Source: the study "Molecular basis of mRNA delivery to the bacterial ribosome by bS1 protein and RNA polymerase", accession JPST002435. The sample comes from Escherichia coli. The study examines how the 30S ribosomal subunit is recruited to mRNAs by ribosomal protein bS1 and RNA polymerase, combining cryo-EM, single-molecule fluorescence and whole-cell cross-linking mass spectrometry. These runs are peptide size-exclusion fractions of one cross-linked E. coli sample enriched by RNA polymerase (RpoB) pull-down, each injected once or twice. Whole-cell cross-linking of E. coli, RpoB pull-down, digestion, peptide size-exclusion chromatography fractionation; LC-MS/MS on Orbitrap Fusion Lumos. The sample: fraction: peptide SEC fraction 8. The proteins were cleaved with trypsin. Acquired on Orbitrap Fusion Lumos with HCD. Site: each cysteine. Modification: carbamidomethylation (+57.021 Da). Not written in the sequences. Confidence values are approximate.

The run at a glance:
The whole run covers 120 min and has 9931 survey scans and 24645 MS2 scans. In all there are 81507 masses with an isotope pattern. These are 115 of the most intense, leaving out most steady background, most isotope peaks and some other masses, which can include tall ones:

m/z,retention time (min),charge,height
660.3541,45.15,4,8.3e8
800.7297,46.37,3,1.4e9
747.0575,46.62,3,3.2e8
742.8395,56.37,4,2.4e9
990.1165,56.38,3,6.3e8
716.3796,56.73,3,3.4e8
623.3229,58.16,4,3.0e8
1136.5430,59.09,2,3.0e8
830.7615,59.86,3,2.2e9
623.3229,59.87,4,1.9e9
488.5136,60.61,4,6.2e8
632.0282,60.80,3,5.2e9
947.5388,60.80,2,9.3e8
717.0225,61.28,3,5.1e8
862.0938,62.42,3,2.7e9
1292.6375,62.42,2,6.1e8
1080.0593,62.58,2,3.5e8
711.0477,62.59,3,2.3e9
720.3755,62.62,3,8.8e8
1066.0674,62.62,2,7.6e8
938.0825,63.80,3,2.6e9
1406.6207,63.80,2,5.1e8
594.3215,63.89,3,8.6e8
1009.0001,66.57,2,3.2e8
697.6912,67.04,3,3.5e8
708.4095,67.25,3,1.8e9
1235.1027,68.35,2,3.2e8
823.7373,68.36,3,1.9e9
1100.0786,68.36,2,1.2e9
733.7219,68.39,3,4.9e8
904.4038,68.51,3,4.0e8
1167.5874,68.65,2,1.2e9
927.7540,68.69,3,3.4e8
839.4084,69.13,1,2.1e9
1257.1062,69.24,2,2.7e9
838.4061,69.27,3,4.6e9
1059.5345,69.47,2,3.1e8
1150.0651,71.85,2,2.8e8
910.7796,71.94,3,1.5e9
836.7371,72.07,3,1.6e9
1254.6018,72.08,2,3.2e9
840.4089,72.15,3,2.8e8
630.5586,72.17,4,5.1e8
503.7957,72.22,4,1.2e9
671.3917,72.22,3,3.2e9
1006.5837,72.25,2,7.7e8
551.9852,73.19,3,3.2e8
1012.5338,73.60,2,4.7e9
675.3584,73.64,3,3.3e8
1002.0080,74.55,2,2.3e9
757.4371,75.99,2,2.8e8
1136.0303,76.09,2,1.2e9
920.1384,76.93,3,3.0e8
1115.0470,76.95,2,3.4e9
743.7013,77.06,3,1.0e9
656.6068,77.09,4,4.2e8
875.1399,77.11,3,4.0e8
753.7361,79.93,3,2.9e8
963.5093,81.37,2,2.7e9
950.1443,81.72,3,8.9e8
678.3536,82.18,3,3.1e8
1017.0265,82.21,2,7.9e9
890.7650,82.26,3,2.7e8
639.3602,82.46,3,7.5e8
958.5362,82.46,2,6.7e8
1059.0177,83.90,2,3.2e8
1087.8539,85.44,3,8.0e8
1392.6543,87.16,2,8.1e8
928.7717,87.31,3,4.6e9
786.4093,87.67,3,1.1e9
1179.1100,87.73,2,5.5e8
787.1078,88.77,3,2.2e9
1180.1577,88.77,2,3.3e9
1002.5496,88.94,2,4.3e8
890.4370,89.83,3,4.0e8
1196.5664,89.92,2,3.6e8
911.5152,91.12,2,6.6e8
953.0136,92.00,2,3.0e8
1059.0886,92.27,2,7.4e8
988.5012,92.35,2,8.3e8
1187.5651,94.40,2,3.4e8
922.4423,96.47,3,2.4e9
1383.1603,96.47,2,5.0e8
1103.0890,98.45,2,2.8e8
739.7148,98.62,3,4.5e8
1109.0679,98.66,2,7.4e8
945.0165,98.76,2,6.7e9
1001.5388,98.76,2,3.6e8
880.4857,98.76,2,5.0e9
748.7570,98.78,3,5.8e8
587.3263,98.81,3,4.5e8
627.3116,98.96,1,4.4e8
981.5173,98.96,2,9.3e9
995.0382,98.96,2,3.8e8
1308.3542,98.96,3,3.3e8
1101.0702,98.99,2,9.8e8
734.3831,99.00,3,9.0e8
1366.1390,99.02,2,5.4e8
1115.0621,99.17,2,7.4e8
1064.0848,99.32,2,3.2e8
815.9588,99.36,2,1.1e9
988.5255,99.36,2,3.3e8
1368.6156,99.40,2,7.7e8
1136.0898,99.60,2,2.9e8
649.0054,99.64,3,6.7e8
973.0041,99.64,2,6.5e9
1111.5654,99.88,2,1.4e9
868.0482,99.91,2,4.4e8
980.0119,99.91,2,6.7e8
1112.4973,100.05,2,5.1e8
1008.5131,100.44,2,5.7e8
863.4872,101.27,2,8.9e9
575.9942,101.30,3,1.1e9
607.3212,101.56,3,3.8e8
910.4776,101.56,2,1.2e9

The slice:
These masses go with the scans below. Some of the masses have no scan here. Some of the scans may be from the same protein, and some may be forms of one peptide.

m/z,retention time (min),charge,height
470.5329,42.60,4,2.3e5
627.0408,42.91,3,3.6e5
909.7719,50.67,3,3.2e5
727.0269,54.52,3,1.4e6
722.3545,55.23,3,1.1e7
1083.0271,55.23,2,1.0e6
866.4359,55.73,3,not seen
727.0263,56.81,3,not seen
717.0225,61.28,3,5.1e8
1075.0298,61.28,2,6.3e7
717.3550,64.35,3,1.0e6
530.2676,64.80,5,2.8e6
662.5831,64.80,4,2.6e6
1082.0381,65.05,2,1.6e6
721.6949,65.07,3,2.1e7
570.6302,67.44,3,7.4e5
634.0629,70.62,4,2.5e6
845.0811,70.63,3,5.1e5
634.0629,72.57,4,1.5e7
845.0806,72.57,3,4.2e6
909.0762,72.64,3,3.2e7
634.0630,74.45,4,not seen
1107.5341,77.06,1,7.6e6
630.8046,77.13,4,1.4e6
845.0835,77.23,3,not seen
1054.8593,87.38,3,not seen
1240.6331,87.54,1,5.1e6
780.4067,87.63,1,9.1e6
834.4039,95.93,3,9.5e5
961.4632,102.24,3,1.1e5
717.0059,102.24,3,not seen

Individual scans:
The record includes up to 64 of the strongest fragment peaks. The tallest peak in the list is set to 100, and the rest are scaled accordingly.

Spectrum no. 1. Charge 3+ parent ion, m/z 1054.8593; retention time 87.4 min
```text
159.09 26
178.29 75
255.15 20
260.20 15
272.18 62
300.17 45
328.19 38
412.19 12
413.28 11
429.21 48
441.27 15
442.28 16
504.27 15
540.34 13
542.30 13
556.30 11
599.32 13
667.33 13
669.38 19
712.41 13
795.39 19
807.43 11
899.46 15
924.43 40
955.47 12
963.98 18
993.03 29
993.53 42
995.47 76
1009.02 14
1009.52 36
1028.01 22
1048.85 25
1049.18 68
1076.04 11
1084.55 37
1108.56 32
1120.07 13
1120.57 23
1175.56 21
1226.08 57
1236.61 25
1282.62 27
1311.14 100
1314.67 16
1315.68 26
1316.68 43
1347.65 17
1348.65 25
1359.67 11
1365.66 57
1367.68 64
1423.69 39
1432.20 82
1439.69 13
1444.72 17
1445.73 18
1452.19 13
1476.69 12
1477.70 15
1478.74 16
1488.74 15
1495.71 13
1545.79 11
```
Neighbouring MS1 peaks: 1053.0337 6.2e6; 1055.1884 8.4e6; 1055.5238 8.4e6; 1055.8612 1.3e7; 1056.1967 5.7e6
Annotation: y_2+ at 260.20 | y_4+ at 504.27 | y_5+ at 667.33 | y_6+ at 795.39 | y_7+ at 924.43 | y_8+ at 995.47 | y_9+ at 1108.56 | y_10+ at 1236.61 | y_11+ at 1365.66 | y_12+ at 1478.74 | y_19++ at 1175.56 | y_20++ at 1226.08 | y_21++ at 1282.62 | y_22++ at 1311.14 | y_23++ at 1367.68 | y_24++ at 1432.20 | y_25++ at 1488.74 | b_2+ at 300.17 | b_3+ at 429.21 | b_4+ at 542.30 | b_5+ at 599.32 | b_6+ at 712.41 | b_11+ at 1314.67 | b_15++ at 899.46 | b_16++ at 963.98 | b_17++ at 1028.01 | b_18++ at 1084.55 | b_19++ at 1120.07 | b_24++ at 1452.19 | y_11-H2O+ at 1347.65 | y_24-NH3++ at 1423.69 | b_16-NH3++ at 955.47 | b_18-NH3++ at 1076.04 | a_2+ at 272.18 | p-H2O+++ at 1048.85 | p-NH3+++ at 1049.18 | W immonium at 159.09 | b_19++ isotope at 1120.57 | y_11-H2O+ isotope at 1348.65
Best match: WLELGLTDEEKQNQLEQLAEQYDELK
How sure: 99%
Source protein: DNA-directed RNA polymerase subunit beta (rpoB, P0A8V4)

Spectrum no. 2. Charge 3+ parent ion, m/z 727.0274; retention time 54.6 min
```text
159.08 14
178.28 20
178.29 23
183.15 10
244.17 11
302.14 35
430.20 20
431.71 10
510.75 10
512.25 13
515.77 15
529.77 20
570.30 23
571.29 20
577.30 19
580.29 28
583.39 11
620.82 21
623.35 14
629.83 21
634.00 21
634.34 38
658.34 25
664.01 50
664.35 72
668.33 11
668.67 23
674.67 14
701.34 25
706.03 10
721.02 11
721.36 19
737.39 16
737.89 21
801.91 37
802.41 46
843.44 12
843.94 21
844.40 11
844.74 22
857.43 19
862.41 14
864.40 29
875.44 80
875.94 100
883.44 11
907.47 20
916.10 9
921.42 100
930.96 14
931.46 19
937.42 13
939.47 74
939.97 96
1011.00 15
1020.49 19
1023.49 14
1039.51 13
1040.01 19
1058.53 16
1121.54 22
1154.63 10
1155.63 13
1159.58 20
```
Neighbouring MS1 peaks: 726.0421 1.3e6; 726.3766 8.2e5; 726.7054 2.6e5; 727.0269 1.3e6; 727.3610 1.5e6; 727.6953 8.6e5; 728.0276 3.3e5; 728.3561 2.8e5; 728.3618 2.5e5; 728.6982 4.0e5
Annotation: y_4+ at 570.30 | y_5+ at 701.34 | y_6+ at 864.40 | y_7+ at 921.42 | y_8+ at 1020.49 | y_8++ at 510.75 | y_9+ at 1121.54 | y_12++ at 737.39 | y_13++ at 801.91 | y_14++ at 875.44 | y_15++ at 939.47 | y_16++ at 1011.00 | y_17++ at 1039.51 | b_2+ at 159.08 | b_3+ at 302.14 | b_4+ at 430.20 | b_7+ at 862.41 | b_7++ at 431.71 | b_9+ at 1058.53 | b_9++ at 529.77 | b_10+ at 1159.58 | b_10++ at 580.29 | b_11++ at 629.83 | b_12++ at 658.34 | y_7-CH4SO+ at 857.43 | y_14-CH4SO++ at 843.44 | y_15-CH4SO++ at 907.47 | y_15-NH3++ at 930.96 | b_7-H2O+ at 844.40 | b_10-H2O++ at 571.29 | b_11-H2O++ at 620.82 | p-H2O+++ at 721.02 | p-NH3+++ at 721.36 | y_12++ isotope at 737.89 | y_13++ isotope at 802.41 | y_14-CH4SO++ isotope at 843.94 | y_14++ isotope at 875.94 | y_15-NH3++ isotope at 931.46 | y_15++ isotope at 939.97 | y_17++ isotope at 1040.01
Best match: TGE[Methyl]QFERPVTVGYMYM[Oxidation]LK
How sure: 90%
Source protein: DNA-directed RNA polymerase subunit beta (rpoB, P0A8V4)

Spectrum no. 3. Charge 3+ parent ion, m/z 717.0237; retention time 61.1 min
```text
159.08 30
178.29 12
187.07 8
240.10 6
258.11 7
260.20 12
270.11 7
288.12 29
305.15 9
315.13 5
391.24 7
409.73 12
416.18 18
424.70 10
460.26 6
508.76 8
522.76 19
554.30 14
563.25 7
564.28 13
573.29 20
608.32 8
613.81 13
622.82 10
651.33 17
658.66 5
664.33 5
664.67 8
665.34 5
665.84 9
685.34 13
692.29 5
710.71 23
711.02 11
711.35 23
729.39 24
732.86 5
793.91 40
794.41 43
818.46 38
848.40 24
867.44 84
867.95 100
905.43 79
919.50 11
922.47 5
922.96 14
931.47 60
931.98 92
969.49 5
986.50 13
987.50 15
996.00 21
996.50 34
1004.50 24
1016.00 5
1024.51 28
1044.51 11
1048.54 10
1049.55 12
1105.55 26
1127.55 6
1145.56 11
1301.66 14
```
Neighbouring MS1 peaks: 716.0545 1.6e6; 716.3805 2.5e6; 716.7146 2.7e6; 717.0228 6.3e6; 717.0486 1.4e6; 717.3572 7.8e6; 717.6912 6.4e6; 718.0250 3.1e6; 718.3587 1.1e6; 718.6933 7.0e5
Relative to scan 2, the neutral mass is about 30.01 Da lighter. Shared peaks include scan 2's b_2+. Moved by the same mass, divided by the ion's charge: that scan's y_16++ to 996.00, y_17++ to 1024.51.
Annotation: y_2+ at 260.20 | y_3+ at 391.24 | y_4+ at 554.30 | y_5+ at 685.34 | y_7+ at 905.43 | y_8+ at 1004.50 | y_9+ at 1105.55 | y_12++ at 729.39 | y_13++ at 793.91 | y_14++ at 867.44 | y_15++ at 931.47 | y_16++ at 996.00 | y_16+++ at 664.33 | y_17++ at 1024.51 | b_2+ at 159.08 | b_3+ at 288.12 | b_4+ at 416.18 | b_5+ at 563.25 | b_6+ at 692.29 | b_7+ at 848.40 | b_7++ at 424.70 | b_9+ at 1044.51 | b_9++ at 522.76 | b_10+ at 1145.56 | b_10++ at 573.29 | b_11++ at 622.82 | b_12+ at 1301.66 | b_12++ at 651.33 | b_13++ at 732.86 | y_15-H2O++ at 922.47 | y_15-NH3++ at 922.96 | y_17-NH3++ at 1016.00 | b_3-H2O+ at 270.11 | b_10-H2O+ at 1127.55 | b_10-H2O++ at 564.28 | b_11-H2O++ at 613.81 | p-H2O+++ at 711.02 | p-NH3+++ at 711.35 | GE internal at 187.07 | EQ-H2O internal at 240.10 | EQ internal at 258.11 | GEQ internal at 315.13 | y_16+++ isotope at 664.67 | y_13++ isotope at 794.41 | y_14++ isotope at 867.95 | y_15++ isotope at 931.98 | y_16++ isotope at 996.50
Best match: TGEQFERPVTVGYMYMLK
How sure: 99%
Source protein: DNA-directed RNA polymerase subunit beta (rpoB, P0A8V4)
Probable second peptide in the scan: GLM[Oxidation]AKPDGSIIETPITANFR (3+, m/z 716.38): y_5+ at 608.32 | y_7+ at 818.46 | y_8+ at 919.50 | b_10+ at 986.50 | y_9+ at 1048.54

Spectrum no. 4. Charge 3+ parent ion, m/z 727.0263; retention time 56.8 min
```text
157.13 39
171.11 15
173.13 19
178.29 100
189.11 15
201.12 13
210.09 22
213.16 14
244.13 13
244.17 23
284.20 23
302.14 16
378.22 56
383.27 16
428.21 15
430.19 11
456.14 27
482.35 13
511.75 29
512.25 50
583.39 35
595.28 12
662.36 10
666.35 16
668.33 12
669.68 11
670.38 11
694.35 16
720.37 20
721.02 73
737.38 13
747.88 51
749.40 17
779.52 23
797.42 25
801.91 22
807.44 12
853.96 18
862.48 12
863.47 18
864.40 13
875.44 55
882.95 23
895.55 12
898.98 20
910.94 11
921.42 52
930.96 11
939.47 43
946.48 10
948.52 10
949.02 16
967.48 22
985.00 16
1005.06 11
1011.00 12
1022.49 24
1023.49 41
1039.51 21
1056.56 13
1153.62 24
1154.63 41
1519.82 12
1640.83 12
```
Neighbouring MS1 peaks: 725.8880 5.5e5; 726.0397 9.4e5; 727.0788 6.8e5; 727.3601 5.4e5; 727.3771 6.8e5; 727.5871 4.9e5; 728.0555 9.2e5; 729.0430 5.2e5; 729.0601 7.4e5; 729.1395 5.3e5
Annotation: y_6+ at 864.40 | y_7+ at 921.42 | y_12++ at 737.38 | y_13++ at 801.91 | y_14++ at 875.44 | y_15++ at 939.47 | y_16++ at 1011.00 | y_17++ at 1039.51 | b_3+ at 302.14 | b_4+ at 430.19 | y_15-NH3++ at 930.96 | p-H2O+++ at 721.02
Best match: TGE[Methyl]QFERPVTVGYMYM[Oxidation]LK
How sure: 25%
Other contenders: TGE[Methyl]QFERPVTVGYM[Oxidation]YMLK 10%
The doubt is over which residue is modified.
Source protein: DNA-directed RNA polymerase subunit beta (rpoB, P0A8V4), if the peptide is right

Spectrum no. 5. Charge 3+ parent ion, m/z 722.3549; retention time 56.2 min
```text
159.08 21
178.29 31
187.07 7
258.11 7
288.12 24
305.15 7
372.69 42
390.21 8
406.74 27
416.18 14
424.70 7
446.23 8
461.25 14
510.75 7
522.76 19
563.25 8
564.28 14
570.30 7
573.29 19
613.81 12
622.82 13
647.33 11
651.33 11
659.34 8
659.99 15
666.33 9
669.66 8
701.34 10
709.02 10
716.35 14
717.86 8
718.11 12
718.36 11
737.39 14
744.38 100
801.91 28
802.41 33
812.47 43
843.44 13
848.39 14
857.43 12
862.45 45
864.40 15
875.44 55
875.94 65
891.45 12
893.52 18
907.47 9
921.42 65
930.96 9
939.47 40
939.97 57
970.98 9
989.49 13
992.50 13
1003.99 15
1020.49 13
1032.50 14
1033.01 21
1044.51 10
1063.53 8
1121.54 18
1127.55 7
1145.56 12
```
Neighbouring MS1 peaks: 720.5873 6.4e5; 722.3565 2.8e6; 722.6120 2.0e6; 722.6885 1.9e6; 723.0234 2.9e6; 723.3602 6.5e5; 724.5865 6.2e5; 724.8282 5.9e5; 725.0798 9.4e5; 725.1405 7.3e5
Against scan 2, this peptide measures about 14.02 Da lighter. The peaks in common include scan 2's y_7+, y_8+, y_8++, y_9+, y_12++, y_13++, y_14++ and y_15++. Shifted by that mass, divided by the ion's charge: that scan's b_3+ to 288.12, b_4+ to 416.18, b_7+ to 848.39, b_7++ to 424.70, b_9+ to 1044.51.
Annotation: y_4+ at 570.30 | y_5+ at 701.34 | y_6+ at 864.40 | y_7+ at 921.42 | y_8+ at 1020.49 | y_8++ at 510.75 | y_9+ at 1121.54 | y_11++ at 659.34 | y_12++ at 737.39 | y_13++ at 801.91 | y_14++ at 875.44 | y_15++ at 939.47 | y_16++ at 1003.99 | y_16+++ at 669.66 | y_17++ at 1032.50 | b_2+ at 159.08 | b_3+ at 288.12 | b_4+ at 416.18 | b_5+ at 563.25 | b_7+ at 848.39 | b_7++ at 424.70 | b_9+ at 1044.51 | b_9++ at 522.76 | b_10+ at 1145.56 | b_10++ at 573.29 | b_11++ at 622.82 | b_12++ at 651.33 | y_3-NH3+ at 390.21 | y_7-CH4SO+ at 857.43 | y_14-CH4SO++ at 843.44 | y_15-CH4SO++ at 907.47 | y_15-NH3++ at 930.96 | b_10-H2O+ at 1127.55 | b_10-H2O++ at 564.28 | b_11-H2O++ at 613.81 | p-H2O+++ at 716.35 | GE internal at 187.07 | EQ internal at 258.11 | y_13++ isotope at 802.41 | y_14++ isotope at 875.94 | y_15++ isotope at 939.97 | y_17++ isotope at 1033.01
Best match: TGEQFERPVTVGYMYM[Oxidation]LK
How sure: 98%
Source protein: DNA-directed RNA polymerase subunit beta (rpoB, P0A8V4)

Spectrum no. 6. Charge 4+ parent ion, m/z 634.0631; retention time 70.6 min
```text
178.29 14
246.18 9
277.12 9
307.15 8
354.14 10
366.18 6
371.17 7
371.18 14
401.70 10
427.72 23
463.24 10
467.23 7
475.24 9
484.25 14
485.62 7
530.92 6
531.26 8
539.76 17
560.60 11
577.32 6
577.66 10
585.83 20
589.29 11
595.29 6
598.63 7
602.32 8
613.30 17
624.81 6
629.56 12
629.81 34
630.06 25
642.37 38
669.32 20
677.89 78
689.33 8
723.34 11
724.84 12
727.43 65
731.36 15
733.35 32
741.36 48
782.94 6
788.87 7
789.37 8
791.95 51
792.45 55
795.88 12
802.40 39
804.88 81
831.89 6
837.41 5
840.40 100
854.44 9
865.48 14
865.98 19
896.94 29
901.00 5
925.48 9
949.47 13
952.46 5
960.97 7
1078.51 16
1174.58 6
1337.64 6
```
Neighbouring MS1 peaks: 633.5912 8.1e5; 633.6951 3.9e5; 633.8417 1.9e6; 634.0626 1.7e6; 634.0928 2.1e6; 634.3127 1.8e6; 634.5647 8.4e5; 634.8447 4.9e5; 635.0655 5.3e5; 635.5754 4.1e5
Annotation: y_5+ at 689.33 | y_9+ at 1174.58 | y_10+ at 1337.64 | y_10++ at 669.32 | y_11++ at 733.35 | y_12++ at 804.88 | y_13++ at 840.40 | y_13+++ at 560.60 | y_14++ at 896.94 | y_15++ at 960.97 | y_19+++ at 802.40 | b_3+ at 371.17 | b_4+ at 484.25 | b_5+ at 613.30 | b_6+ at 741.36 | b_7+ at 854.44 | b_8+ at 925.48 | y_11-NH3++ at 724.84 | y_12-H2O++ at 795.88 | y_13-NH3++ at 831.89 | y_15-NH3++ at 952.46 | b_3-NH3+ at 354.14 | b_4-NH3+ at 467.23 | b_5-H2O+ at 595.29 | b_6-H2O+ at 723.34 | b_7-NH3+ at 837.41 | p-H2O++++ at 629.56 | p-NH3++++ at 629.81 | EF internal at 277.12 | p-NH3++++ isotope at 630.06
Best match: QNQLEQLAE[Methyl]QYDELKHEFEK
How sure: 90%
Source protein: DNA-directed RNA polymerase subunit beta (rpoB, P0A8V4)

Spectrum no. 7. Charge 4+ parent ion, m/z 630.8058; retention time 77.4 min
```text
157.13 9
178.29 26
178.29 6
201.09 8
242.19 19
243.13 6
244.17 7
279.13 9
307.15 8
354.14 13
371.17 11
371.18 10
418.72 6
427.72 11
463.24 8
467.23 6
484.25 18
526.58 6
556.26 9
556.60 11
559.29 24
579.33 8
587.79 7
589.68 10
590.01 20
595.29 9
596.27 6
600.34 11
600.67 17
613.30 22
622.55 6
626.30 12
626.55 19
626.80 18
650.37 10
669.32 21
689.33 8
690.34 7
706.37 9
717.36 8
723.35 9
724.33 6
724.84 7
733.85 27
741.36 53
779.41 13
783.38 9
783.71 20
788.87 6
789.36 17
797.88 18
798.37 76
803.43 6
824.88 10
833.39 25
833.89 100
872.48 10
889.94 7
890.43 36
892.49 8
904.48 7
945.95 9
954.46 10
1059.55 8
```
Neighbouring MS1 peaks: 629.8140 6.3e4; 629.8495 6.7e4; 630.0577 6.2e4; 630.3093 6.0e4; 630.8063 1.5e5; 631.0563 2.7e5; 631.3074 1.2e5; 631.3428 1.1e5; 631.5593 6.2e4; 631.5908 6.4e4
Against scan 6, this peptide measures about 13.03 Da lighter. Shared peaks include that scan's b_3+, b_4+, b_5+, b_6+, y_5+ and y_10++. Moved by the same mass, divided by the ion's charge: scan 6's y_12++ to 798.37, y_13++ to 833.89, y_13+++ to 556.26, y_14++ to 890.43, y_15++ to 954.46.
Annotation: y_5+ at 689.33 | y_8+ at 1059.55 | y_9++ at 587.79 | y_10++ at 669.32 | y_11++ at 733.85 | y_12++ at 798.37 | y_13++ at 833.89 | y_13+++ at 556.26 | y_14++ at 890.43 | y_15++ at 954.46 | y_17+++ at 717.36 | b_3+ at 371.17 | b_4+ at 484.25 | b_5+ at 613.30 | b_6+ at 741.36 | y_11-H2O++ at 724.84 | y_12-H2O++ at 789.36 | y_13-H2O++ at 824.88 | y_15-NH3++ at 945.95 | b_3-NH3+ at 354.14 | b_4-NH3+ at 467.23 | b_5-H2O+ at 595.29 | b_5-NH3+ at 596.27 | b_6-H2O+ at 723.35 | b_6-NH3+ at 724.33 | p-H2O++++ at 626.30 | p-NH3++++ at 626.55 | AE internal at 201.09 | LK internal at 242.19 | LE internal at 243.13 | y_13+++ isotope at 556.60 | p-NH3++++ isotope at 626.80
Best match: QNQLEQLAEQ[Deamidated]YDELKHEFEK
How sure: 98%
Source protein: DNA-directed RNA polymerase subunit beta (rpoB, P0A8V4)

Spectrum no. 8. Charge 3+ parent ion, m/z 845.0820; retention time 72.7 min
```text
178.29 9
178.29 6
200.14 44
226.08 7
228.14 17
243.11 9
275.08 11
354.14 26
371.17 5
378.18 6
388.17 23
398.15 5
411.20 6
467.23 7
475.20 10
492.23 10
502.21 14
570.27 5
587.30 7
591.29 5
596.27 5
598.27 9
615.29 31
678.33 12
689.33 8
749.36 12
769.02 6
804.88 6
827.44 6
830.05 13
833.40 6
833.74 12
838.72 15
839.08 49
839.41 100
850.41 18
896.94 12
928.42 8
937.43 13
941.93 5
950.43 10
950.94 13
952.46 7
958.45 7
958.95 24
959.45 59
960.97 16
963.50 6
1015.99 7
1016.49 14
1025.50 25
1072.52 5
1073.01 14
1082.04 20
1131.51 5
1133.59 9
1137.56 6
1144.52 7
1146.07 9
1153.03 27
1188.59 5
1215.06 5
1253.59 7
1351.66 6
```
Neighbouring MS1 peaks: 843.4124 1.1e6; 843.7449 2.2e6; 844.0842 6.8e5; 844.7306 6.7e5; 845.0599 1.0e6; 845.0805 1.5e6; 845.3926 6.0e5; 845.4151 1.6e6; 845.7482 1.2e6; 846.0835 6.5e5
Annotation: y_5+ at 689.33 | y_9+ at 1188.59 | y_10+ at 1351.66 | y_12++ at 804.88 | y_14++ at 896.94 | y_15++ at 960.97 | y_16++ at 1025.50 | y_17++ at 1082.04 | y_18++ at 1146.07 | b_2+ at 243.11 | b_3+ at 371.17 | y_15-NH3++ at 952.46 | y_16-H2O++ at 1016.49 | y_18-NH3++ at 1137.56 | b_2-NH3+ at 226.08 | b_3-NH3+ at 354.14 | b_4-NH3+ at 467.23 | b_5-NH3+ at 596.27 | p-H2O+++ at 839.08 | p-NH3+++ at 839.41
Best match: QNQLEQLAEQYDE[Methyl]LKHEFEK
How sure: 25%
Other contenders: QNQLEQLAEQYD[Methyl]ELKHEFEK 10%
The doubt is over which residue is modified.
Source protein: DNA-directed RNA polymerase subunit beta (rpoB, P0A8V4), if the peptide is right

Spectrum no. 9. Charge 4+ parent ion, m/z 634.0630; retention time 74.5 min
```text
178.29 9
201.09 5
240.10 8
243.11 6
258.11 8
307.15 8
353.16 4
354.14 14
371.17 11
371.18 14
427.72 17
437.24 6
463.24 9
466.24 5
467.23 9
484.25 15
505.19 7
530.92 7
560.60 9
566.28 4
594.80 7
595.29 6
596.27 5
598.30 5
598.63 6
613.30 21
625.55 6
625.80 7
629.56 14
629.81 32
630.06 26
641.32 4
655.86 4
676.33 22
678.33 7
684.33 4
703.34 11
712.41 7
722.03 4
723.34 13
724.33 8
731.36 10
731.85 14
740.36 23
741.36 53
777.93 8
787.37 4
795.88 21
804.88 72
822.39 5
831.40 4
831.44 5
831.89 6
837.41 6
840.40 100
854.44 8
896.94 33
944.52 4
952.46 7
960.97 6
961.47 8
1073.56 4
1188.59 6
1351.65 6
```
The same precursor as scan 6, but 4 min later. A modification may sit on another residue here, which would move the fragments between the two sites. Recurring here: that scan's b_5+, b_6+, b_7+, y_12++, y_13++, y_13+++, y_14++ and y_15++.
Annotation: y_3+ at 437.24 | y_4+ at 566.28 | y_5+ at 703.34 | y_6+ at 831.44 | y_7+ at 944.52 | y_8+ at 1073.56 | y_9+ at 1188.59 | y_9++ at 594.80 | y_10+ at 1351.65 | y_10++ at 676.33 | y_11++ at 740.36 | y_12++ at 804.88 | y_13++ at 840.40 | y_13+++ at 560.60 | y_14++ at 896.94 | y_14+++ at 598.30 | y_15++ at 960.97 | b_2+ at 243.11 | b_3+ at 371.17 | b_4+ at 484.25 | b_5+ at 613.30 | b_6+ at 741.36 | b_7+ at 854.44 | y_11-H2O++ at 731.36 | y_11-NH3++ at 731.85 | y_12-H2O++ at 795.88 | y_13-H2O++ at 831.40 | y_13-NH3++ at 831.89 | y_15-NH3++ at 952.46 | b_3-H2O+ at 353.16 | b_3-NH3+ at 354.14 | b_4-H2O+ at 466.24 | b_4-NH3+ at 467.23 | b_5-H2O+ at 595.29 | b_5-NH3+ at 596.27 | b_6-H2O+ at 723.34 | b_6-NH3+ at 724.33 | b_7-NH3+ at 837.41 | p-H2O++++ at 629.56 | p-NH3++++ at 629.81 | AE internal at 201.09 | EQ-H2O internal at 240.10 | EQ internal at 258.11 | y_14+++ isotope at 598.63 | p-NH3++++ isotope at 630.06 | y_15++ isotope at 961.47
Best match: QNQLEQLAEQYDELKHEFE[Methyl]K
How sure: 80%
Other contenders: QNQLEQLAEQYDELKHE[Methyl]FEK 5%
The doubt is over which residue is modified.
Source protein: DNA-directed RNA polymerase subunit beta (rpoB, P0A8V4)

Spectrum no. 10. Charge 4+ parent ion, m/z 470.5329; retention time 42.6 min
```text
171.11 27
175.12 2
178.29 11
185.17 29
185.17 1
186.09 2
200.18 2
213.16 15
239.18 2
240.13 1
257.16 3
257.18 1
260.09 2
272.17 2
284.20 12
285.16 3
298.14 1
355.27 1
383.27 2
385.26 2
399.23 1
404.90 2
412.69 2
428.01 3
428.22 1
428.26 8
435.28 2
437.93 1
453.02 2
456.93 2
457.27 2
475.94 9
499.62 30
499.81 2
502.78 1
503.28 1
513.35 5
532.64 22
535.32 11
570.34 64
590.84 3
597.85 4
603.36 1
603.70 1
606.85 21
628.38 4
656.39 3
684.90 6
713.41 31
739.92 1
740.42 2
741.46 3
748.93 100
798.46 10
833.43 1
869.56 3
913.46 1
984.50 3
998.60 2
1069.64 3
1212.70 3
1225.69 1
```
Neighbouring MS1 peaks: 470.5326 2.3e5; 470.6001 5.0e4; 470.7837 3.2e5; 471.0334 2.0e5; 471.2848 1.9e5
Annotation: y_1+ at 175.12 | y_2+ at 272.17 | y_3+ at 385.26 | y_4+ at 513.35 | y_4++ at 257.18 | y_5+ at 628.38 | y_6+ at 741.46 | y_7+ at 869.56 | y_7++ at 435.28 | y_8+ at 998.60 | y_8++ at 499.81 | y_9+ at 1069.64 | y_9++ at 535.32 | y_10+ at 1212.70 | y_10++ at 606.85 | y_10+++ at 404.90 | y_11++ at 656.39 | y_11+++ at 437.93 | y_12++ at 684.90 | y_12+++ at 456.93 | y_13++ at 713.41 | y_13+++ at 475.94 | y_14++ at 748.93 | y_14+++ at 499.62 | y_15++ at 798.46 | y_15+++ at 532.64 | y_16+++ at 570.34 | y_16++++ at 428.01 | y_17+++ at 603.36 | b_2+ at 171.11 | b_3+ at 284.20 | b_4+ at 383.27 | y_10-H2O++ at 597.85 | y_14-H2O++ at 739.92 | a_4+ at 355.27 | VL-CO internal at 185.17 | AGG internal at 186.09 | VL internal at 213.16 | VAGG internal at 285.16 | y_12+++ isotope at 457.27 | y_17+++ isotope at 603.70 | y_14-H2O++ isotope at 740.42
Best match: AVLVAGGVE[Methyl]AEKLDKLPR
How sure: 90%
Source protein: DNA-directed RNA polymerase subunit beta (rpoB, P0A8V4)

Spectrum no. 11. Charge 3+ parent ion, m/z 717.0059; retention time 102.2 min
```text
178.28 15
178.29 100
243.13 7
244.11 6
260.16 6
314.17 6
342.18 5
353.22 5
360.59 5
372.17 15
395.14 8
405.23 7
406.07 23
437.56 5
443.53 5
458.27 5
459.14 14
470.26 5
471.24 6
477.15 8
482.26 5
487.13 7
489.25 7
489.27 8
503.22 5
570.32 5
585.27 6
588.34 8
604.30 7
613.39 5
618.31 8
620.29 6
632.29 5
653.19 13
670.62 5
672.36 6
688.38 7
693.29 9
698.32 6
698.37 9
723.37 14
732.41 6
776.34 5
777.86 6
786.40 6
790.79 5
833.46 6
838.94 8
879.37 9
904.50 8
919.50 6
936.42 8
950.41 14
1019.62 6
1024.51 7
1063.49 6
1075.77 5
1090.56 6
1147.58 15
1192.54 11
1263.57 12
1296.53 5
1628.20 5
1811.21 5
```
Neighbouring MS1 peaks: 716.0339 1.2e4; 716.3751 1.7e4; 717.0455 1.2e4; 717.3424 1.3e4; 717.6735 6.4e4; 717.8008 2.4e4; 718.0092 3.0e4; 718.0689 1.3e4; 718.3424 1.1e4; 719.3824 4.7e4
Annotation: y_2+ at 260.16 | y_7+ at 723.37 | b_6+ at 693.29 | b_7+ at 879.37 | b_8+ at 950.41 | b_9+ at 1063.49 | b_10+ at 1192.54 | b_11+ at 1263.57 | y_2-NH3+ at 243.13
Best match: FGEMEVWALEAYGAAYTLQ
How sure: 90%
Source protein: DNA-directed RNA polymerase subunit beta (rpoB, P0A8V4)

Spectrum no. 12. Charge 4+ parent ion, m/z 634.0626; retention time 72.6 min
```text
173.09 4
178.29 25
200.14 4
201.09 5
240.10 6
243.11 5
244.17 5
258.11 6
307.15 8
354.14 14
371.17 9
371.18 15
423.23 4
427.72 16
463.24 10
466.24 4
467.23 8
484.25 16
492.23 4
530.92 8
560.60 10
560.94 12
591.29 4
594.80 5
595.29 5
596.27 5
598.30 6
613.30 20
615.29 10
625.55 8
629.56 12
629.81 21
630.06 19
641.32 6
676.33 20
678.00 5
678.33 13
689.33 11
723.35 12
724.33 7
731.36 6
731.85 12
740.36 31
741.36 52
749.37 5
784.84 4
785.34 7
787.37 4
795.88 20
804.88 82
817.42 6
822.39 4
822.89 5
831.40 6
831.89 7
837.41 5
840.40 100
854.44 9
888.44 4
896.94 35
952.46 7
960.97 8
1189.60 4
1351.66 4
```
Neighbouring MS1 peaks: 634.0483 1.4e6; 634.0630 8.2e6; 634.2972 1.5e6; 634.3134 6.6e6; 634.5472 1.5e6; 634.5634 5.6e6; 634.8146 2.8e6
The same precursor as scan 6, but 2 min later. A modification may sit on another residue here, which would move the fragments between the two sites. Shared peaks include scan 6's b_6+, b_7+, y_5+, y_12++, y_13++, y_13+++, y_14++ and y_15++.
Annotation: y_3+ at 423.23 | y_5+ at 689.33 | y_6+ at 817.42 | y_9++ at 594.80 | y_10+ at 1351.66 | y_10++ at 676.33 | y_11++ at 740.36 | y_12++ at 804.88 | y_13++ at 840.40 | y_13+++ at 560.60 | y_14++ at 896.94 | y_14+++ at 598.30 | y_15++ at 960.97 | b_2+ at 243.11 | b_3+ at 371.17 | b_4+ at 484.25 | b_5+ at 613.30 | b_6+ at 741.36 | b_7+ at 854.44 | y_11-H2O++ at 731.36 | y_11-NH3++ at 731.85 | y_12-H2O++ at 795.88 | y_13-H2O++ at 831.40 | y_13-NH3++ at 831.89 | y_14-NH3++ at 888.44 | y_15-NH3++ at 952.46 | b_3-NH3+ at 354.14 | b_4-H2O+ at 466.24 | b_4-NH3+ at 467.23 | b_5-H2O+ at 595.29 | b_5-NH3+ at 596.27 | b_6-H2O+ at 723.35 | b_6-NH3+ at 724.33 | b_7-NH3+ at 837.41 | p-H2O++++ at 629.56 | p-NH3++++ at 629.81 | AE-CO internal at 173.09 | AE internal at 201.09 | EQ-H2O internal at 240.10 | EQ internal at 258.11 | y_13+++ isotope at 560.94 | p-NH3++++ isotope at 630.06
Best match: QNQLEQLAEQYDE[Methyl]LKHEFEK
How sure: 60%
Other contenders: QNQLEQLAEQYD[Methyl]ELKHEFEK 25%
The doubt is over which residue is modified.
Source protein: DNA-directed RNA polymerase subunit beta (rpoB, P0A8V4)

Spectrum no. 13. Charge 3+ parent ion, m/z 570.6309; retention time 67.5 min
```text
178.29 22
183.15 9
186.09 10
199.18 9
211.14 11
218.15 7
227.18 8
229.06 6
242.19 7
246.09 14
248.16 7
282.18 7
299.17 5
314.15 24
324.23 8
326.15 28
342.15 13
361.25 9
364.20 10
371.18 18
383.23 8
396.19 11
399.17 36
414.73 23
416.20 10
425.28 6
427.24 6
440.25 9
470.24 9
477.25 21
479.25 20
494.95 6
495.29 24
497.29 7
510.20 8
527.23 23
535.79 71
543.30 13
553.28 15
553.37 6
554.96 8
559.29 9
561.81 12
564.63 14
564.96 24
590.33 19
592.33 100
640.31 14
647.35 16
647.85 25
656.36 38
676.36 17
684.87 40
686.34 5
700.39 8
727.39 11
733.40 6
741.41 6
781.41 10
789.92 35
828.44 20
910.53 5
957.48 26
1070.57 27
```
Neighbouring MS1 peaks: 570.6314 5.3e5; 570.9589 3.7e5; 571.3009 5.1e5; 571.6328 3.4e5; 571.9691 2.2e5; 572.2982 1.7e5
Annotation: y_2+ at 218.15 | y_5+ at 477.25 | y_6+ at 590.33 | y_7+ at 727.39 | y_7++ at 364.20 | y_8+ at 828.44 | y_8++ at 414.73 | y_9+ at 957.48 | y_9++ at 479.25 | y_10+ at 1070.57 | y_10++ at 535.79 | y_11++ at 592.33 | y_12++ at 656.36 | y_13++ at 684.87 | y_14++ at 741.41 | y_15++ at 789.92 | b_2+ at 229.06 | b_3+ at 342.15 | b_4+ at 399.17 | b_5+ at 527.23 | b_6+ at 640.31 | y_9-H2O++ at 470.24 | y_12-H2O++ at 647.35 | y_12-NH3++ at 647.85 | y_13-NH3++ at 676.36 | y_15-NH3++ at 781.41 | b_5-NH3+ at 510.20 | a_3+ at 314.15 | a_4+ at 371.18 | p-H2O+++ at 564.63 | p-NH3+++ at 564.96 | GQ internal at 186.09 | IL-CO internal at 199.18 | IL internal at 227.18 | IGQ internal at 299.17 | N[Ammonia-loss]IGQ internal at 396.19
Best match: MN[Ammonia-loss]IGQILETHLGMAAK
How sure: 60%
Other contenders: MNIGQ[Ammonia-loss]ILETHLGMAAK 15%
The doubt is over which residue is modified.
Source protein: DNA-directed RNA polymerase subunit beta (rpoB, P0A8V4), if the peptide is right

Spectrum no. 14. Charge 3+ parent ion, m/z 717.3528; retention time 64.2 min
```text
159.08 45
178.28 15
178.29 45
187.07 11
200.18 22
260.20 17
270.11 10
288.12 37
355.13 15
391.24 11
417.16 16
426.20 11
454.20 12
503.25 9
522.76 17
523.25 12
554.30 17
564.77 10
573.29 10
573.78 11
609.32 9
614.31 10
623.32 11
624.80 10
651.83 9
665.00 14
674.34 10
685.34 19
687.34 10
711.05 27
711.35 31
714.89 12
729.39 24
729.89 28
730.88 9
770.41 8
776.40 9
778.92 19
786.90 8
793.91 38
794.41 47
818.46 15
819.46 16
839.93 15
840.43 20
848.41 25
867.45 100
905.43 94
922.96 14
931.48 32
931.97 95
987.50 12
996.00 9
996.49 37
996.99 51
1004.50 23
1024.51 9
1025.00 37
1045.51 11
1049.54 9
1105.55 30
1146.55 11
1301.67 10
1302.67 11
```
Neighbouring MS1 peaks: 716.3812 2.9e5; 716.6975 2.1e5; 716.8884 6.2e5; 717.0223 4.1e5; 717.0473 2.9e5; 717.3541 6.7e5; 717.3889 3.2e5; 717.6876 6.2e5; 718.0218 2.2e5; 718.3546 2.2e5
Against scan 3, this peptide measures about 0.99 Da heavier. Shared peaks include scan 3's y_4+, y_5+, y_7+, y_8+, y_9+, y_12++, y_13++ and y_14++. Shifted by that mass, divided by the ion's charge: that scan's b_4+ to 417.16, b_9+ to 1045.51, b_9++ to 523.25, b_10+ to 1146.55, b_10++ to 573.78.
Annotation: y_2+ at 260.20 | y_3+ at 391.24 | y_4+ at 554.30 | y_5+ at 685.34 | y_6+ at 848.41 | y_7+ at 905.43 | y_8+ at 1004.50 | y_9+ at 1105.55 | y_11+ at 1301.67 | y_12++ at 729.39 | y_13++ at 793.91 | y_14++ at 867.45 | y_15++ at 931.97 | y_16++ at 996.49 | y_17++ at 1025.00 | b_2+ at 159.08 | b_3+ at 288.12 | b_4+ at 417.16 | b_9+ at 1045.51 | b_9++ at 523.25 | b_10+ at 1146.55 | b_10++ at 573.78 | b_11++ at 623.32 | b_12++ at 651.83 | y_15-H2O++ at 922.96 | b_3-H2O+ at 270.11 | b_10-H2O++ at 564.77 | b_11-H2O++ at 614.31 | p-H2O+++ at 711.35 | GE internal at 187.07 | y_12++ isotope at 729.89 | y_13++ isotope at 794.41 | y_16++ isotope at 996.99 | y_11+ isotope at 1302.67
Best match: TGEQ[Deamidated]FERPVTVGYMYMLK
How sure: 99%
Source protein: DNA-directed RNA polymerase subunit beta (rpoB, P0A8V4)

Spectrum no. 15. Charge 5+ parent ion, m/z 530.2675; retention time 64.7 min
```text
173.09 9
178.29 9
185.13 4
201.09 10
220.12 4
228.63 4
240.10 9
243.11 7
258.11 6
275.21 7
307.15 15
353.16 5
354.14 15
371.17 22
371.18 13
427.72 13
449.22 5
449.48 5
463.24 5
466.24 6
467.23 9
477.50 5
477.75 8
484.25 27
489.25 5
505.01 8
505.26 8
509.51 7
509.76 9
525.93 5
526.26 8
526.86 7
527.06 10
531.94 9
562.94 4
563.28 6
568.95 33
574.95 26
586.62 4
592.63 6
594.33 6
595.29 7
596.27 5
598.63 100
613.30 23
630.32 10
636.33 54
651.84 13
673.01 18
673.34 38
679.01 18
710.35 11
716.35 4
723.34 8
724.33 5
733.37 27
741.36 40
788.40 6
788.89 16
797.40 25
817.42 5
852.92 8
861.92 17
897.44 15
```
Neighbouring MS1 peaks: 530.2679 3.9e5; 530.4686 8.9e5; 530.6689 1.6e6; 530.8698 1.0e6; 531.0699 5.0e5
Relative to scan 6, this peptide measures about 114.08 Da heavier. Recurring here: that scan's b_3+, b_4+, b_5+ and b_6+. Shifted by that mass, divided by the ion's charge: scan 6's y_12++ to 861.92 (y_13++ here), y_13++ to 897.44 (y_14++ here), y_13+++ to 598.63 (y_14+++ here).
Annotation: y_2+ at 275.21 | y_6+ at 817.42 | y_9++ at 594.33 | y_10++ at 651.84 | y_11++ at 733.37 | y_11+++ at 489.25 | y_12++ at 797.40 | y_12+++ at 531.94 | y_13++ at 861.92 | y_13+++ at 574.95 | y_14++ at 897.44 | y_14+++ at 598.63 | y_15+++ at 636.33 | y_16+++ at 679.01 | b_2+ at 243.11 | b_3+ at 371.17 | b_4+ at 484.25 | b_5+ at 613.30 | b_6+ at 741.36 | y_12-H2O++ at 788.40 | y_12-NH3++ at 788.89 | y_13-H2O++ at 852.92 | b_3-H2O+ at 353.16 | b_3-NH3+ at 354.14 | b_4-H2O+ at 466.24 | b_4-NH3+ at 467.23 | b_5-H2O+ at 595.29 | b_5-NH3+ at 596.27 | b_6-H2O+ at 723.34 | b_6-NH3+ at 724.33 | p-NH3^5 at 526.86 | AE-CO internal at 173.09 | LA internal at 185.13 | AE internal at 201.09 | EQ-H2O internal at 240.10 | EQ internal at 258.11 | p-NH3^5 isotope at 527.06
Best match: QNQLEQLAEQYDELKHEFEKK
How sure: 99%
Source protein: DNA-directed RNA polymerase subunit beta (rpoB, P0A8V4)

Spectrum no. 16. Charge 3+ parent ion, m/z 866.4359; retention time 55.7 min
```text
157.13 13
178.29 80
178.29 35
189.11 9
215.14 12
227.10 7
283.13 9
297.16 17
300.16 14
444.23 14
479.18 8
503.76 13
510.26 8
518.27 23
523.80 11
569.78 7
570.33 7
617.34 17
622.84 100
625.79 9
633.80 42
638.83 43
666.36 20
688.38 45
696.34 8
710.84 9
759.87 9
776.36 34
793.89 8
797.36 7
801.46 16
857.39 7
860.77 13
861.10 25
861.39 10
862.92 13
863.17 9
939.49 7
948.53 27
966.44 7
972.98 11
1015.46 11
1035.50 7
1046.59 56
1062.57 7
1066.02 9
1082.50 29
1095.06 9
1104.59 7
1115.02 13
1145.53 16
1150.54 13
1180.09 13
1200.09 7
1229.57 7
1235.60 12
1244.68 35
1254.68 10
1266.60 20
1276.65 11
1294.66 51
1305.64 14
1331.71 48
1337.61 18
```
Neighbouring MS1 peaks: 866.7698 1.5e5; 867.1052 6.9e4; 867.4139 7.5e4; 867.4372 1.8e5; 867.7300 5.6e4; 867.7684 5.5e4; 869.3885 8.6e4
Annotation: y_9+ at 1046.59 | y_9++ at 523.80 | y_12+ at 1331.71 | y_12++ at 666.36 | b_5+ at 570.33 | b_9++ at 503.76 | b_11+ at 1266.60 | b_11++ at 633.80 | b_13++ at 710.84 | b_14++ at 776.36
Best match: KNIVDGNHQMEPGMPESFNVLLK
How sure: 60%
Source protein: DNA-directed RNA polymerase subunit beta (rpoB, P0A8V4), if the peptide is right

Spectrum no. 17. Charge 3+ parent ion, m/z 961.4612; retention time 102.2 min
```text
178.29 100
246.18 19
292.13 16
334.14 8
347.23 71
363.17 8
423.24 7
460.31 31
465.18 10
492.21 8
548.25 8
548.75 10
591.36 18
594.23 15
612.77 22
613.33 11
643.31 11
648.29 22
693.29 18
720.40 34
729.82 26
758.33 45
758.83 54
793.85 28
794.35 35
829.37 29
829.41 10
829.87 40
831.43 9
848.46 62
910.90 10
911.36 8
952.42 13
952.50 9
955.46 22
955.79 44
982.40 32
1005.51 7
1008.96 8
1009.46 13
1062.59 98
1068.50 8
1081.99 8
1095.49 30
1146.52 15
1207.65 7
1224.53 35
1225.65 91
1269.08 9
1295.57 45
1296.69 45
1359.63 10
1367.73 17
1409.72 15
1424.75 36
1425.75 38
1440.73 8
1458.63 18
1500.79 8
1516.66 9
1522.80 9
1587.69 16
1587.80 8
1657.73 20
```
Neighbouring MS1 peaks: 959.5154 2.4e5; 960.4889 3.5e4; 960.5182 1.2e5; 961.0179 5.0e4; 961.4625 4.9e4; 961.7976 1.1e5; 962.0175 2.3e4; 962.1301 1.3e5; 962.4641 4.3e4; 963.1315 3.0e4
Annotation: y_2+ at 246.18 | y_3+ at 347.23 | y_4+ at 460.31 | y_5+ at 591.36 | y_6+ at 720.40 | y_7+ at 848.46 | y_9+ at 1062.59 | y_10+ at 1225.65 | y_10++ at 613.33 | y_11+ at 1296.69 | y_12+ at 1367.73 | y_13+ at 1424.75 | y_14+ at 1587.80 | b_3+ at 334.14 | b_4+ at 465.18 | b_5+ at 594.23 | b_6+ at 693.29 | b_7+ at 911.36 | b_8+ at 982.40 | b_9+ at 1095.49 | b_10+ at 1224.53 | b_11+ at 1295.57 | b_12+ at 1458.63 | b_15+ at 1657.73 | y_7-NH3+ at 831.43 | y_10-H2O+ at 1207.65 | p-H2O+++ at 955.46 | p-NH3+++ at 955.79 | AYG internal at 292.13 | AYGA internal at 363.17 | y_13+ isotope at 1425.75
Best match: FGEMEVW[Dioxidation]ALEAYGAAYTLQEMLTVK
How sure: 90%
Source protein: DNA-directed RNA polymerase subunit beta (rpoB, P0A8V4)

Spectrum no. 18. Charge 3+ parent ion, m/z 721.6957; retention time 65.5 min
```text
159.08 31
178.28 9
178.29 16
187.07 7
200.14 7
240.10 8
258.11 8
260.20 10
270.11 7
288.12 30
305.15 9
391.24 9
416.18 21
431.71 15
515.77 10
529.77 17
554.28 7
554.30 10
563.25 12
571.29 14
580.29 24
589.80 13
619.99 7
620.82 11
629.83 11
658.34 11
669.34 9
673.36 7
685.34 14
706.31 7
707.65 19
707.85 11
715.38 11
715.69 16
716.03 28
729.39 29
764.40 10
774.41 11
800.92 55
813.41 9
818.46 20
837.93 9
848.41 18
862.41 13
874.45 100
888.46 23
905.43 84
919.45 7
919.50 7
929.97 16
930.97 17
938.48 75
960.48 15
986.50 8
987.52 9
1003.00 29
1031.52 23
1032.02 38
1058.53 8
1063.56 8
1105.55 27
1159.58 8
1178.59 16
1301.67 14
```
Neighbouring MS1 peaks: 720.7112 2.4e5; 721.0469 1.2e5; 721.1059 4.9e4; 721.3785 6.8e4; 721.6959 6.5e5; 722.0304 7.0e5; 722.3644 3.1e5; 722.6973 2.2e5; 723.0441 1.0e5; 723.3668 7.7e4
Relative to scan 3, this peptide measures about 14.02 Da heavier. Shared peaks include scan 3's b_5+, y_2+, y_3+, y_4+, y_5+, y_7+, y_9+ and y_12++. Shifted by that mass, divided by the ion's charge: that scan's b_6+ to 706.31, b_7+ to 862.41, b_7++ to 431.71, b_9+ to 1058.53, b_9++ to 529.77.
Annotation: y_2+ at 260.20 | y_3+ at 391.24 | y_4+ at 554.30 | y_5+ at 685.34 | y_6+ at 848.41 | y_7+ at 905.43 | y_9+ at 1105.55 | y_11+ at 1301.67 | y_12++ at 729.39 | y_13++ at 800.92 | y_14++ at 874.45 | y_15++ at 938.48 | y_16++ at 1003.00 | y_17++ at 1031.52 | b_2+ at 159.08 | b_3+ at 288.12 | b_4+ at 416.18 | b_5+ at 563.25 | b_6+ at 706.31 | b_7+ at 862.41 | b_7++ at 431.71 | b_9+ at 1058.53 | b_9++ at 529.77 | b_10+ at 1159.58 | b_10++ at 580.29 | b_11++ at 629.83 | b_12++ at 658.34 | y_15-NH3++ at 929.97 | b_3-H2O+ at 270.11 | b_10-H2O++ at 571.29 | b_11-H2O++ at 620.82 | p-H2O+++ at 715.69 | p-NH3+++ at 716.03 | GE internal at 187.07 | EQ-H2O internal at 240.10 | EQ internal at 258.11 | y_17++ isotope at 1032.02
Best match: TGEQFE[Methyl]RPVTVGYMYMLK
How sure: 85%
Source protein: DNA-directed RNA polymerase subunit beta (rpoB, P0A8V4)

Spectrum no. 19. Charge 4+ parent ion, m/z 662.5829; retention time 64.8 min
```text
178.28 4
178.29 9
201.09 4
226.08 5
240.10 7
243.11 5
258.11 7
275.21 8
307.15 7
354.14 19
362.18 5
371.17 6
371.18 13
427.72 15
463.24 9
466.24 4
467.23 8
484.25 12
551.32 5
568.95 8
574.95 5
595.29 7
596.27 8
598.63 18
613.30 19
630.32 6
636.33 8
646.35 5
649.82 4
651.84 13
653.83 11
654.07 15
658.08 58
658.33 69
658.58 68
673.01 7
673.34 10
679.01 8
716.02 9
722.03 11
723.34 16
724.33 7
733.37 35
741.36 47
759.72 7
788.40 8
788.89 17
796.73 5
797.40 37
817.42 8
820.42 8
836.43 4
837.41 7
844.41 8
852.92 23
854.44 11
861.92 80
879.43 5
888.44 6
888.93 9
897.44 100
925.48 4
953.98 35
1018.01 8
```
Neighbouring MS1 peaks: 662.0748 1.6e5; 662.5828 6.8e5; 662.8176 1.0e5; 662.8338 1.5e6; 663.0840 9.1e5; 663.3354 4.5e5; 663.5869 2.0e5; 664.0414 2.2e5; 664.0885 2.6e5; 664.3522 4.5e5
Same neutral mass as scan 15, at another charge and at about the same time. Shared peaks include scan 15's y_11++, y_12++, y_13++, y_13+++, y_14++, y_14+++, y_15+++ and y_16+++.
Annotation: y_2+ at 275.21 | y_4+ at 551.32 | y_6+ at 817.42 | y_10++ at 651.84 | y_11++ at 733.37 | y_12++ at 797.40 | y_13++ at 861.92 | y_13+++ at 574.95 | y_14++ at 897.44 | y_14+++ at 598.63 | y_15++ at 953.98 | y_15+++ at 636.33 | y_16++ at 1018.01 | y_16+++ at 679.01 | y_17+++ at 722.03 | y_18+++ at 759.72 | b_2+ at 243.11 | b_3+ at 371.17 | b_4+ at 484.25 | b_5+ at 613.30 | b_6+ at 741.36 | b_7+ at 854.44 | b_8+ at 925.48 | y_12-H2O++ at 788.40 | y_12-NH3++ at 788.89 | y_13-H2O++ at 852.92 | y_14-H2O++ at 888.44 | y_14-NH3++ at 888.93 | b_2-NH3+ at 226.08 | b_3-NH3+ at 354.14 | b_4-H2O+ at 466.24 | b_4-NH3+ at 467.23 | b_5-H2O+ at 595.29 | b_5-NH3+ at 596.27 | b_6-H2O+ at 723.34 | b_6-NH3+ at 724.33 | b_7-H2O+ at 836.43 | b_7-NH3+ at 837.41 | p-H2O++++ at 658.08 | p-NH3++++ at 658.33 | AE internal at 201.09 | EQ-H2O internal at 240.10 | EQ internal at 258.11 | p-NH3++++ isotope at 658.58
Best match: QNQLEQLAEQYDELKHEFEKK
How sure: 99%
Source protein: DNA-directed RNA polymerase subunit beta (rpoB, P0A8V4)

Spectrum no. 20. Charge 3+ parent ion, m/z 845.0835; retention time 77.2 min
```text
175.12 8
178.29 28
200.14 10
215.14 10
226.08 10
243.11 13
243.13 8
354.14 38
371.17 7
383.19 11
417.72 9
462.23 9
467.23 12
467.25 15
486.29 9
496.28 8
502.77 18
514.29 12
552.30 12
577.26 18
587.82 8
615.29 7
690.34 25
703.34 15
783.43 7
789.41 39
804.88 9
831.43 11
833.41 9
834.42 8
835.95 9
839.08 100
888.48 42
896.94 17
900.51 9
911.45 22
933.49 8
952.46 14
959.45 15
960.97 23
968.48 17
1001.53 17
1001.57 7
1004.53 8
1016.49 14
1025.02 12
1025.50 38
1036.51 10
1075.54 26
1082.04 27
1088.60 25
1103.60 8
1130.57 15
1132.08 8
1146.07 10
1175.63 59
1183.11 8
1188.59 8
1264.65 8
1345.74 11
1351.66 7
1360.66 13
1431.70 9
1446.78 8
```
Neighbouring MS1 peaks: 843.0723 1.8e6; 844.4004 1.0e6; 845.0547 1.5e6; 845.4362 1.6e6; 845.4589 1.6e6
Annotation: y_5+ at 703.34 | y_9+ at 1188.59 | y_10+ at 1351.66 | y_12++ at 804.88 | y_14++ at 896.94 | y_15++ at 960.97 | y_16++ at 1025.50 | y_17++ at 1082.04 | y_18++ at 1146.07 | b_2+ at 243.11 | b_3+ at 371.17 | y_15-NH3++ at 952.46 | y_16-H2O++ at 1016.49 | b_2-NH3+ at 226.08 | b_3-NH3+ at 354.14 | b_4-NH3+ at 467.23 | b_9-H2O+ at 1036.51 | p-H2O+++ at 839.08
Best match: QNQLEQLAEQYDELKHEFE[Methyl]K
How sure: 45%
Other contenders: QNQLEQLAEQYDELKHE[Methyl]FEK 40%
The doubt is over which residue is modified.
Source protein: DNA-directed RNA polymerase subunit beta (rpoB, P0A8V4)

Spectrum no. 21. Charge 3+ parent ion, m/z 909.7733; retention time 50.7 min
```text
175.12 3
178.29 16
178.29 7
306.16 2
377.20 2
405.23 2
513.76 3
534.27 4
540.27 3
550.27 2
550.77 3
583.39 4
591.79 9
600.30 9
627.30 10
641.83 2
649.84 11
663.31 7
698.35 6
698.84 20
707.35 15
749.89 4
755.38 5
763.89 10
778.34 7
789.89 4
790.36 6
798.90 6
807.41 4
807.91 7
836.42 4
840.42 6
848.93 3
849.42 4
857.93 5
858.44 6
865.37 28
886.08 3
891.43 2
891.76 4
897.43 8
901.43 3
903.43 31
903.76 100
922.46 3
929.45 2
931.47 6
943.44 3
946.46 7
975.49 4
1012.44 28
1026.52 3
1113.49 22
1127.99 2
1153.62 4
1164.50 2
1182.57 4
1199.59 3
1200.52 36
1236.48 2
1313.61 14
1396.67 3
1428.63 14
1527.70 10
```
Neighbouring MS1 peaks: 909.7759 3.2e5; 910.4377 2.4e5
Annotation: y_1+ at 175.12 | y_2+ at 306.16 | y_3+ at 405.23 | y_4+ at 534.27 | y_5+ at 663.31 | y_6+ at 778.34 | y_7+ at 865.37 | y_8+ at 1012.44 | y_9+ at 1113.49 | y_10+ at 1200.52 | y_11+ at 1313.61 | y_12+ at 1428.63 | y_13+ at 1527.70 | b_15++ at 807.91 | b_16++ at 858.44 | b_18++ at 975.49 | b_12-NH3++ at 641.83 | b_16-H2O++ at 849.42 | p-H2O+++ at 903.76
Best match: AYDLGADVRQ[Ammonia-loss]KVDLSTFSDEEVMR
How sure: 60%
Source protein: DNA-directed RNA polymerase subunit beta (rpoB, P0A8V4), if the peptide is right

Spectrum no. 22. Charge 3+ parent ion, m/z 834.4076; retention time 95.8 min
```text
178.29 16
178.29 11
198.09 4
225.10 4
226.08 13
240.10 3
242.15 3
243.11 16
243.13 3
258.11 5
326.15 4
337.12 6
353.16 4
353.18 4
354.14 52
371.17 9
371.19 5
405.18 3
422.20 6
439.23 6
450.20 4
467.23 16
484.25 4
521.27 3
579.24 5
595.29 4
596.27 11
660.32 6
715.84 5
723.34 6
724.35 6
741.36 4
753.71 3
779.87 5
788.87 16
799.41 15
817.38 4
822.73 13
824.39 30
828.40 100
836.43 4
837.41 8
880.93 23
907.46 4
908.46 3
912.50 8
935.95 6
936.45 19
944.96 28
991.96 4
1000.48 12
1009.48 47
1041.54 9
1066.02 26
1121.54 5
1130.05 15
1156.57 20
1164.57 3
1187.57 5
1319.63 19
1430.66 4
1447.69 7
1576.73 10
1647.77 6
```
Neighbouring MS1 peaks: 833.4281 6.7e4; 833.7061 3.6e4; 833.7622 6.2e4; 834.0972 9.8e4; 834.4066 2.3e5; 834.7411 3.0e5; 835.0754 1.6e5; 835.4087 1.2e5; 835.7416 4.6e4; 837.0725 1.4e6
Annotation: y_6+ at 799.41 | y_7+ at 912.50 | y_8+ at 1041.54 | y_8++ at 521.27 | y_9+ at 1156.57 | y_10+ at 1319.63 | y_10++ at 660.32 | y_11+ at 1447.69 | y_11++ at 724.35 | y_12+ at 1576.73 | y_12++ at 788.87 | y_13+ at 1647.77 | y_13++ at 824.39 | y_14++ at 880.93 | y_15++ at 944.96 | y_16++ at 1009.48 | y_17++ at 1066.02 | y_18++ at 1130.05 | y_18+++ at 753.71 | b_2+ at 243.11 | b_3+ at 371.17 | b_4+ at 484.25 | b_6+ at 741.36 | y_11-NH3+ at 1430.66 | y_11-NH3++ at 715.84 | y_12-H2O++ at 779.87 | y_15-H2O++ at 935.95 | y_15-NH3++ at 936.45 | y_16-H2O++ at 1000.48 | y_18-NH3++ at 1121.54 | b_2-H2O+ at 225.10 | b_2-NH3+ at 226.08 | b_3-H2O+ at 353.16 | b_3-NH3+ at 354.14 | b_4-NH3+ at 467.23 | b_5-H2O+ at 595.29 | b_5-NH3+ at 596.27 | b_6-H2O+ at 723.34 | b_7-H2O+ at 836.43 | b_7-NH3+ at 837.41 | b_8-H2O+ at 907.46 | b_8-NH3+ at 908.46 | b_10-H2O+ at 1164.57 | p-H2O+++ at 828.40 | EQ-H2O internal at 240.10 | QL internal at 242.15 | LE internal at 243.13 | EQ internal at 258.11 | QLE-H2O internal at 353.18 | QLE internal at 371.19
Best match: QNQLEQLAEQYDELKHE[Dehydrated]FEK
How sure: 45%
Other contenders: QNQLEQLAEQYDELKHEFE[Dehydrated]K 45%
The doubt is over which residue is modified.
Source protein: DNA-directed RNA polymerase subunit beta (rpoB, P0A8V4)

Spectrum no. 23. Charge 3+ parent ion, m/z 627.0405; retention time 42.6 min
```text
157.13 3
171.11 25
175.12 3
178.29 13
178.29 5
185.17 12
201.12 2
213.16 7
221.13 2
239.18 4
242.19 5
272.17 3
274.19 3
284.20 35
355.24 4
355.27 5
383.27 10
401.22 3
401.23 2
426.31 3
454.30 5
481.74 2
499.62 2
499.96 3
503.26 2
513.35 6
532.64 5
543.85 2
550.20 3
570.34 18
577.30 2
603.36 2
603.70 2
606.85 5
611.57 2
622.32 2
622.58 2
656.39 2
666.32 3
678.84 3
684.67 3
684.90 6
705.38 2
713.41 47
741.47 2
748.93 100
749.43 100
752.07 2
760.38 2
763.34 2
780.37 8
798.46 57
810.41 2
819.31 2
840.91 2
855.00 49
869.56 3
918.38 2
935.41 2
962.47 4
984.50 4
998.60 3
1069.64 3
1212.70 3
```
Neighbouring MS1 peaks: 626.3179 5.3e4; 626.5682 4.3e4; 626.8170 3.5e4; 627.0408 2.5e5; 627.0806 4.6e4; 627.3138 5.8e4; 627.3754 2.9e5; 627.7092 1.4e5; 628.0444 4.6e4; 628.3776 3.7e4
Same neutral mass as scan 10, at another charge and at about the same time. Recurring here: scan 10's y_11++, y_12++, y_13++, y_14++, y_15++, y_15+++, y_16+++ and y_17+++.
Annotation: y_1+ at 175.12 | y_2+ at 272.17 | y_4+ at 513.35 | y_6+ at 741.47 | y_7+ at 869.56 | y_8+ at 998.60 | y_9+ at 1069.64 | y_10+ at 1212.70 | y_10++ at 606.85 | y_11++ at 656.39 | y_12++ at 684.90 | y_13++ at 713.41 | y_14++ at 748.93 | y_15++ at 798.46 | y_15+++ at 532.64 | y_16++ at 855.00 | y_16+++ at 570.34 | y_17+++ at 603.36 | b_2+ at 171.11 | b_3+ at 284.20 | b_4+ at 383.27 | b_5+ at 454.30 | a_4+ at 355.27 | a_5+ at 426.31 | VL-CO internal at 185.17 | VL internal at 213.16 | KL internal at 242.19 | y_17+++ isotope at 603.70 | y_14++ isotope at 749.43
Best match: AVLVAGGVE[Methyl]AEKLDKLPR
How sure: 90%
Source protein: DNA-directed RNA polymerase subunit beta (rpoB, P0A8V4)

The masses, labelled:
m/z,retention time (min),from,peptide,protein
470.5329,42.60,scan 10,AVLVAGGVE[Methyl]AEKLDKLPR,rpoB
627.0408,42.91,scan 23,AVLVAGGVE[Methyl]AEKLDKLPR,rpoB
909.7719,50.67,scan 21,AYDLGADVRQ[Ammonia-loss]KVDLSTFSDEEVMR (uncertain),"rpoB, if the peptide is right"
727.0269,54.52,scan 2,TGE[Methyl]QFERPVTVGYMYM[Oxidation]LK,rpoB
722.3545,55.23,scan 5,TGEQFERPVTVGYMYM[Oxidation]LK,rpoB
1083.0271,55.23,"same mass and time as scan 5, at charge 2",TGEQFERPVTVGYMYM[Oxidation]LK,rpoB
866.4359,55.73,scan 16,KNIVDGNHQMEPGMPESFNVLLK (uncertain),"rpoB, if the peptide is right"
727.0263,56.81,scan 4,TGE[Methyl]QFERPVTVGYMYM[Oxidation]LK (only a guess),"rpoB, if the peptide is right"
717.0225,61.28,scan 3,TGEQFERPVTVGYMYMLK,rpoB
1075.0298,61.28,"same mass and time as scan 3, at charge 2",TGEQFERPVTVGYMYMLK,rpoB
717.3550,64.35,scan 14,TGEQ[Deamidated]FERPVTVGYMYMLK,rpoB
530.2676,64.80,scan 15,QNQLEQLAEQYDELKHEFEKK,rpoB
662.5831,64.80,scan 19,QNQLEQLAEQYDELKHEFEKK,rpoB
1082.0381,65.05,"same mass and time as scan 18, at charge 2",TGEQFE[Methyl]RPVTVGYMYMLK,rpoB
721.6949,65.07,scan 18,TGEQFE[Methyl]RPVTVGYMYMLK,rpoB
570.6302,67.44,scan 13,MN[Ammonia-loss]IGQILETHLGMAAK (uncertain),"rpoB, if the peptide is right"
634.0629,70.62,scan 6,QNQLEQLAE[Methyl]QYDELKHEFEK,rpoB
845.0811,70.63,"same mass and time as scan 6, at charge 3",QNQLEQLAE[Methyl]QYDELKHEFEK,rpoB
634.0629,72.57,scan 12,QNQLEQLAEQYDE[Methyl]LKHEFEK (site uncertain),rpoB
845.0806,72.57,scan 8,QNQLEQLAEQYDE[Methyl]LKHEFEK (only a guess),"rpoB, if the peptide is right"
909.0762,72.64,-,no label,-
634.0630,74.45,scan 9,QNQLEQLAEQYDELKHEFE[Methyl]K (site uncertain),rpoB
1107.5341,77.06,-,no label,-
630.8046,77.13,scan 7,QNQLEQLAEQ[Deamidated]YDELKHEFEK,rpoB
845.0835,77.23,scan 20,QNQLEQLAEQYDELKHEFE[Methyl]K (site uncertain),rpoB
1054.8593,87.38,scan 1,WLELGLTDEEKQNQLEQLAEQYDELK,rpoB
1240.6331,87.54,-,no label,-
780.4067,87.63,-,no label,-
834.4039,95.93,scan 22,QNQLEQLAEQYDELKHE[Dehydrated]FEK (site uncertain),rpoB
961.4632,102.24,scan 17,FGEMEVW[Dioxidation]ALEAYGAAYTLQEMLTVK,rpoB
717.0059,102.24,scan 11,FGEMEVWALEAYGAAYTLQ,rpoB

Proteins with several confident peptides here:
- Scans 1, 2, 3, 5, 6, 7, 9, 10, 11, 12, 14, 15, 17, 18, 19, 20, 22 and 23: 7 peptides of DNA-directed RNA polymerase subunit beta (rpoB, P0A8V4). These scans cover residues 977-994, 997-1028, 1217-1234 and 1270-1294 of its 1342 residues. Scans 4, 8, 13, 16 and 21 may belong here too.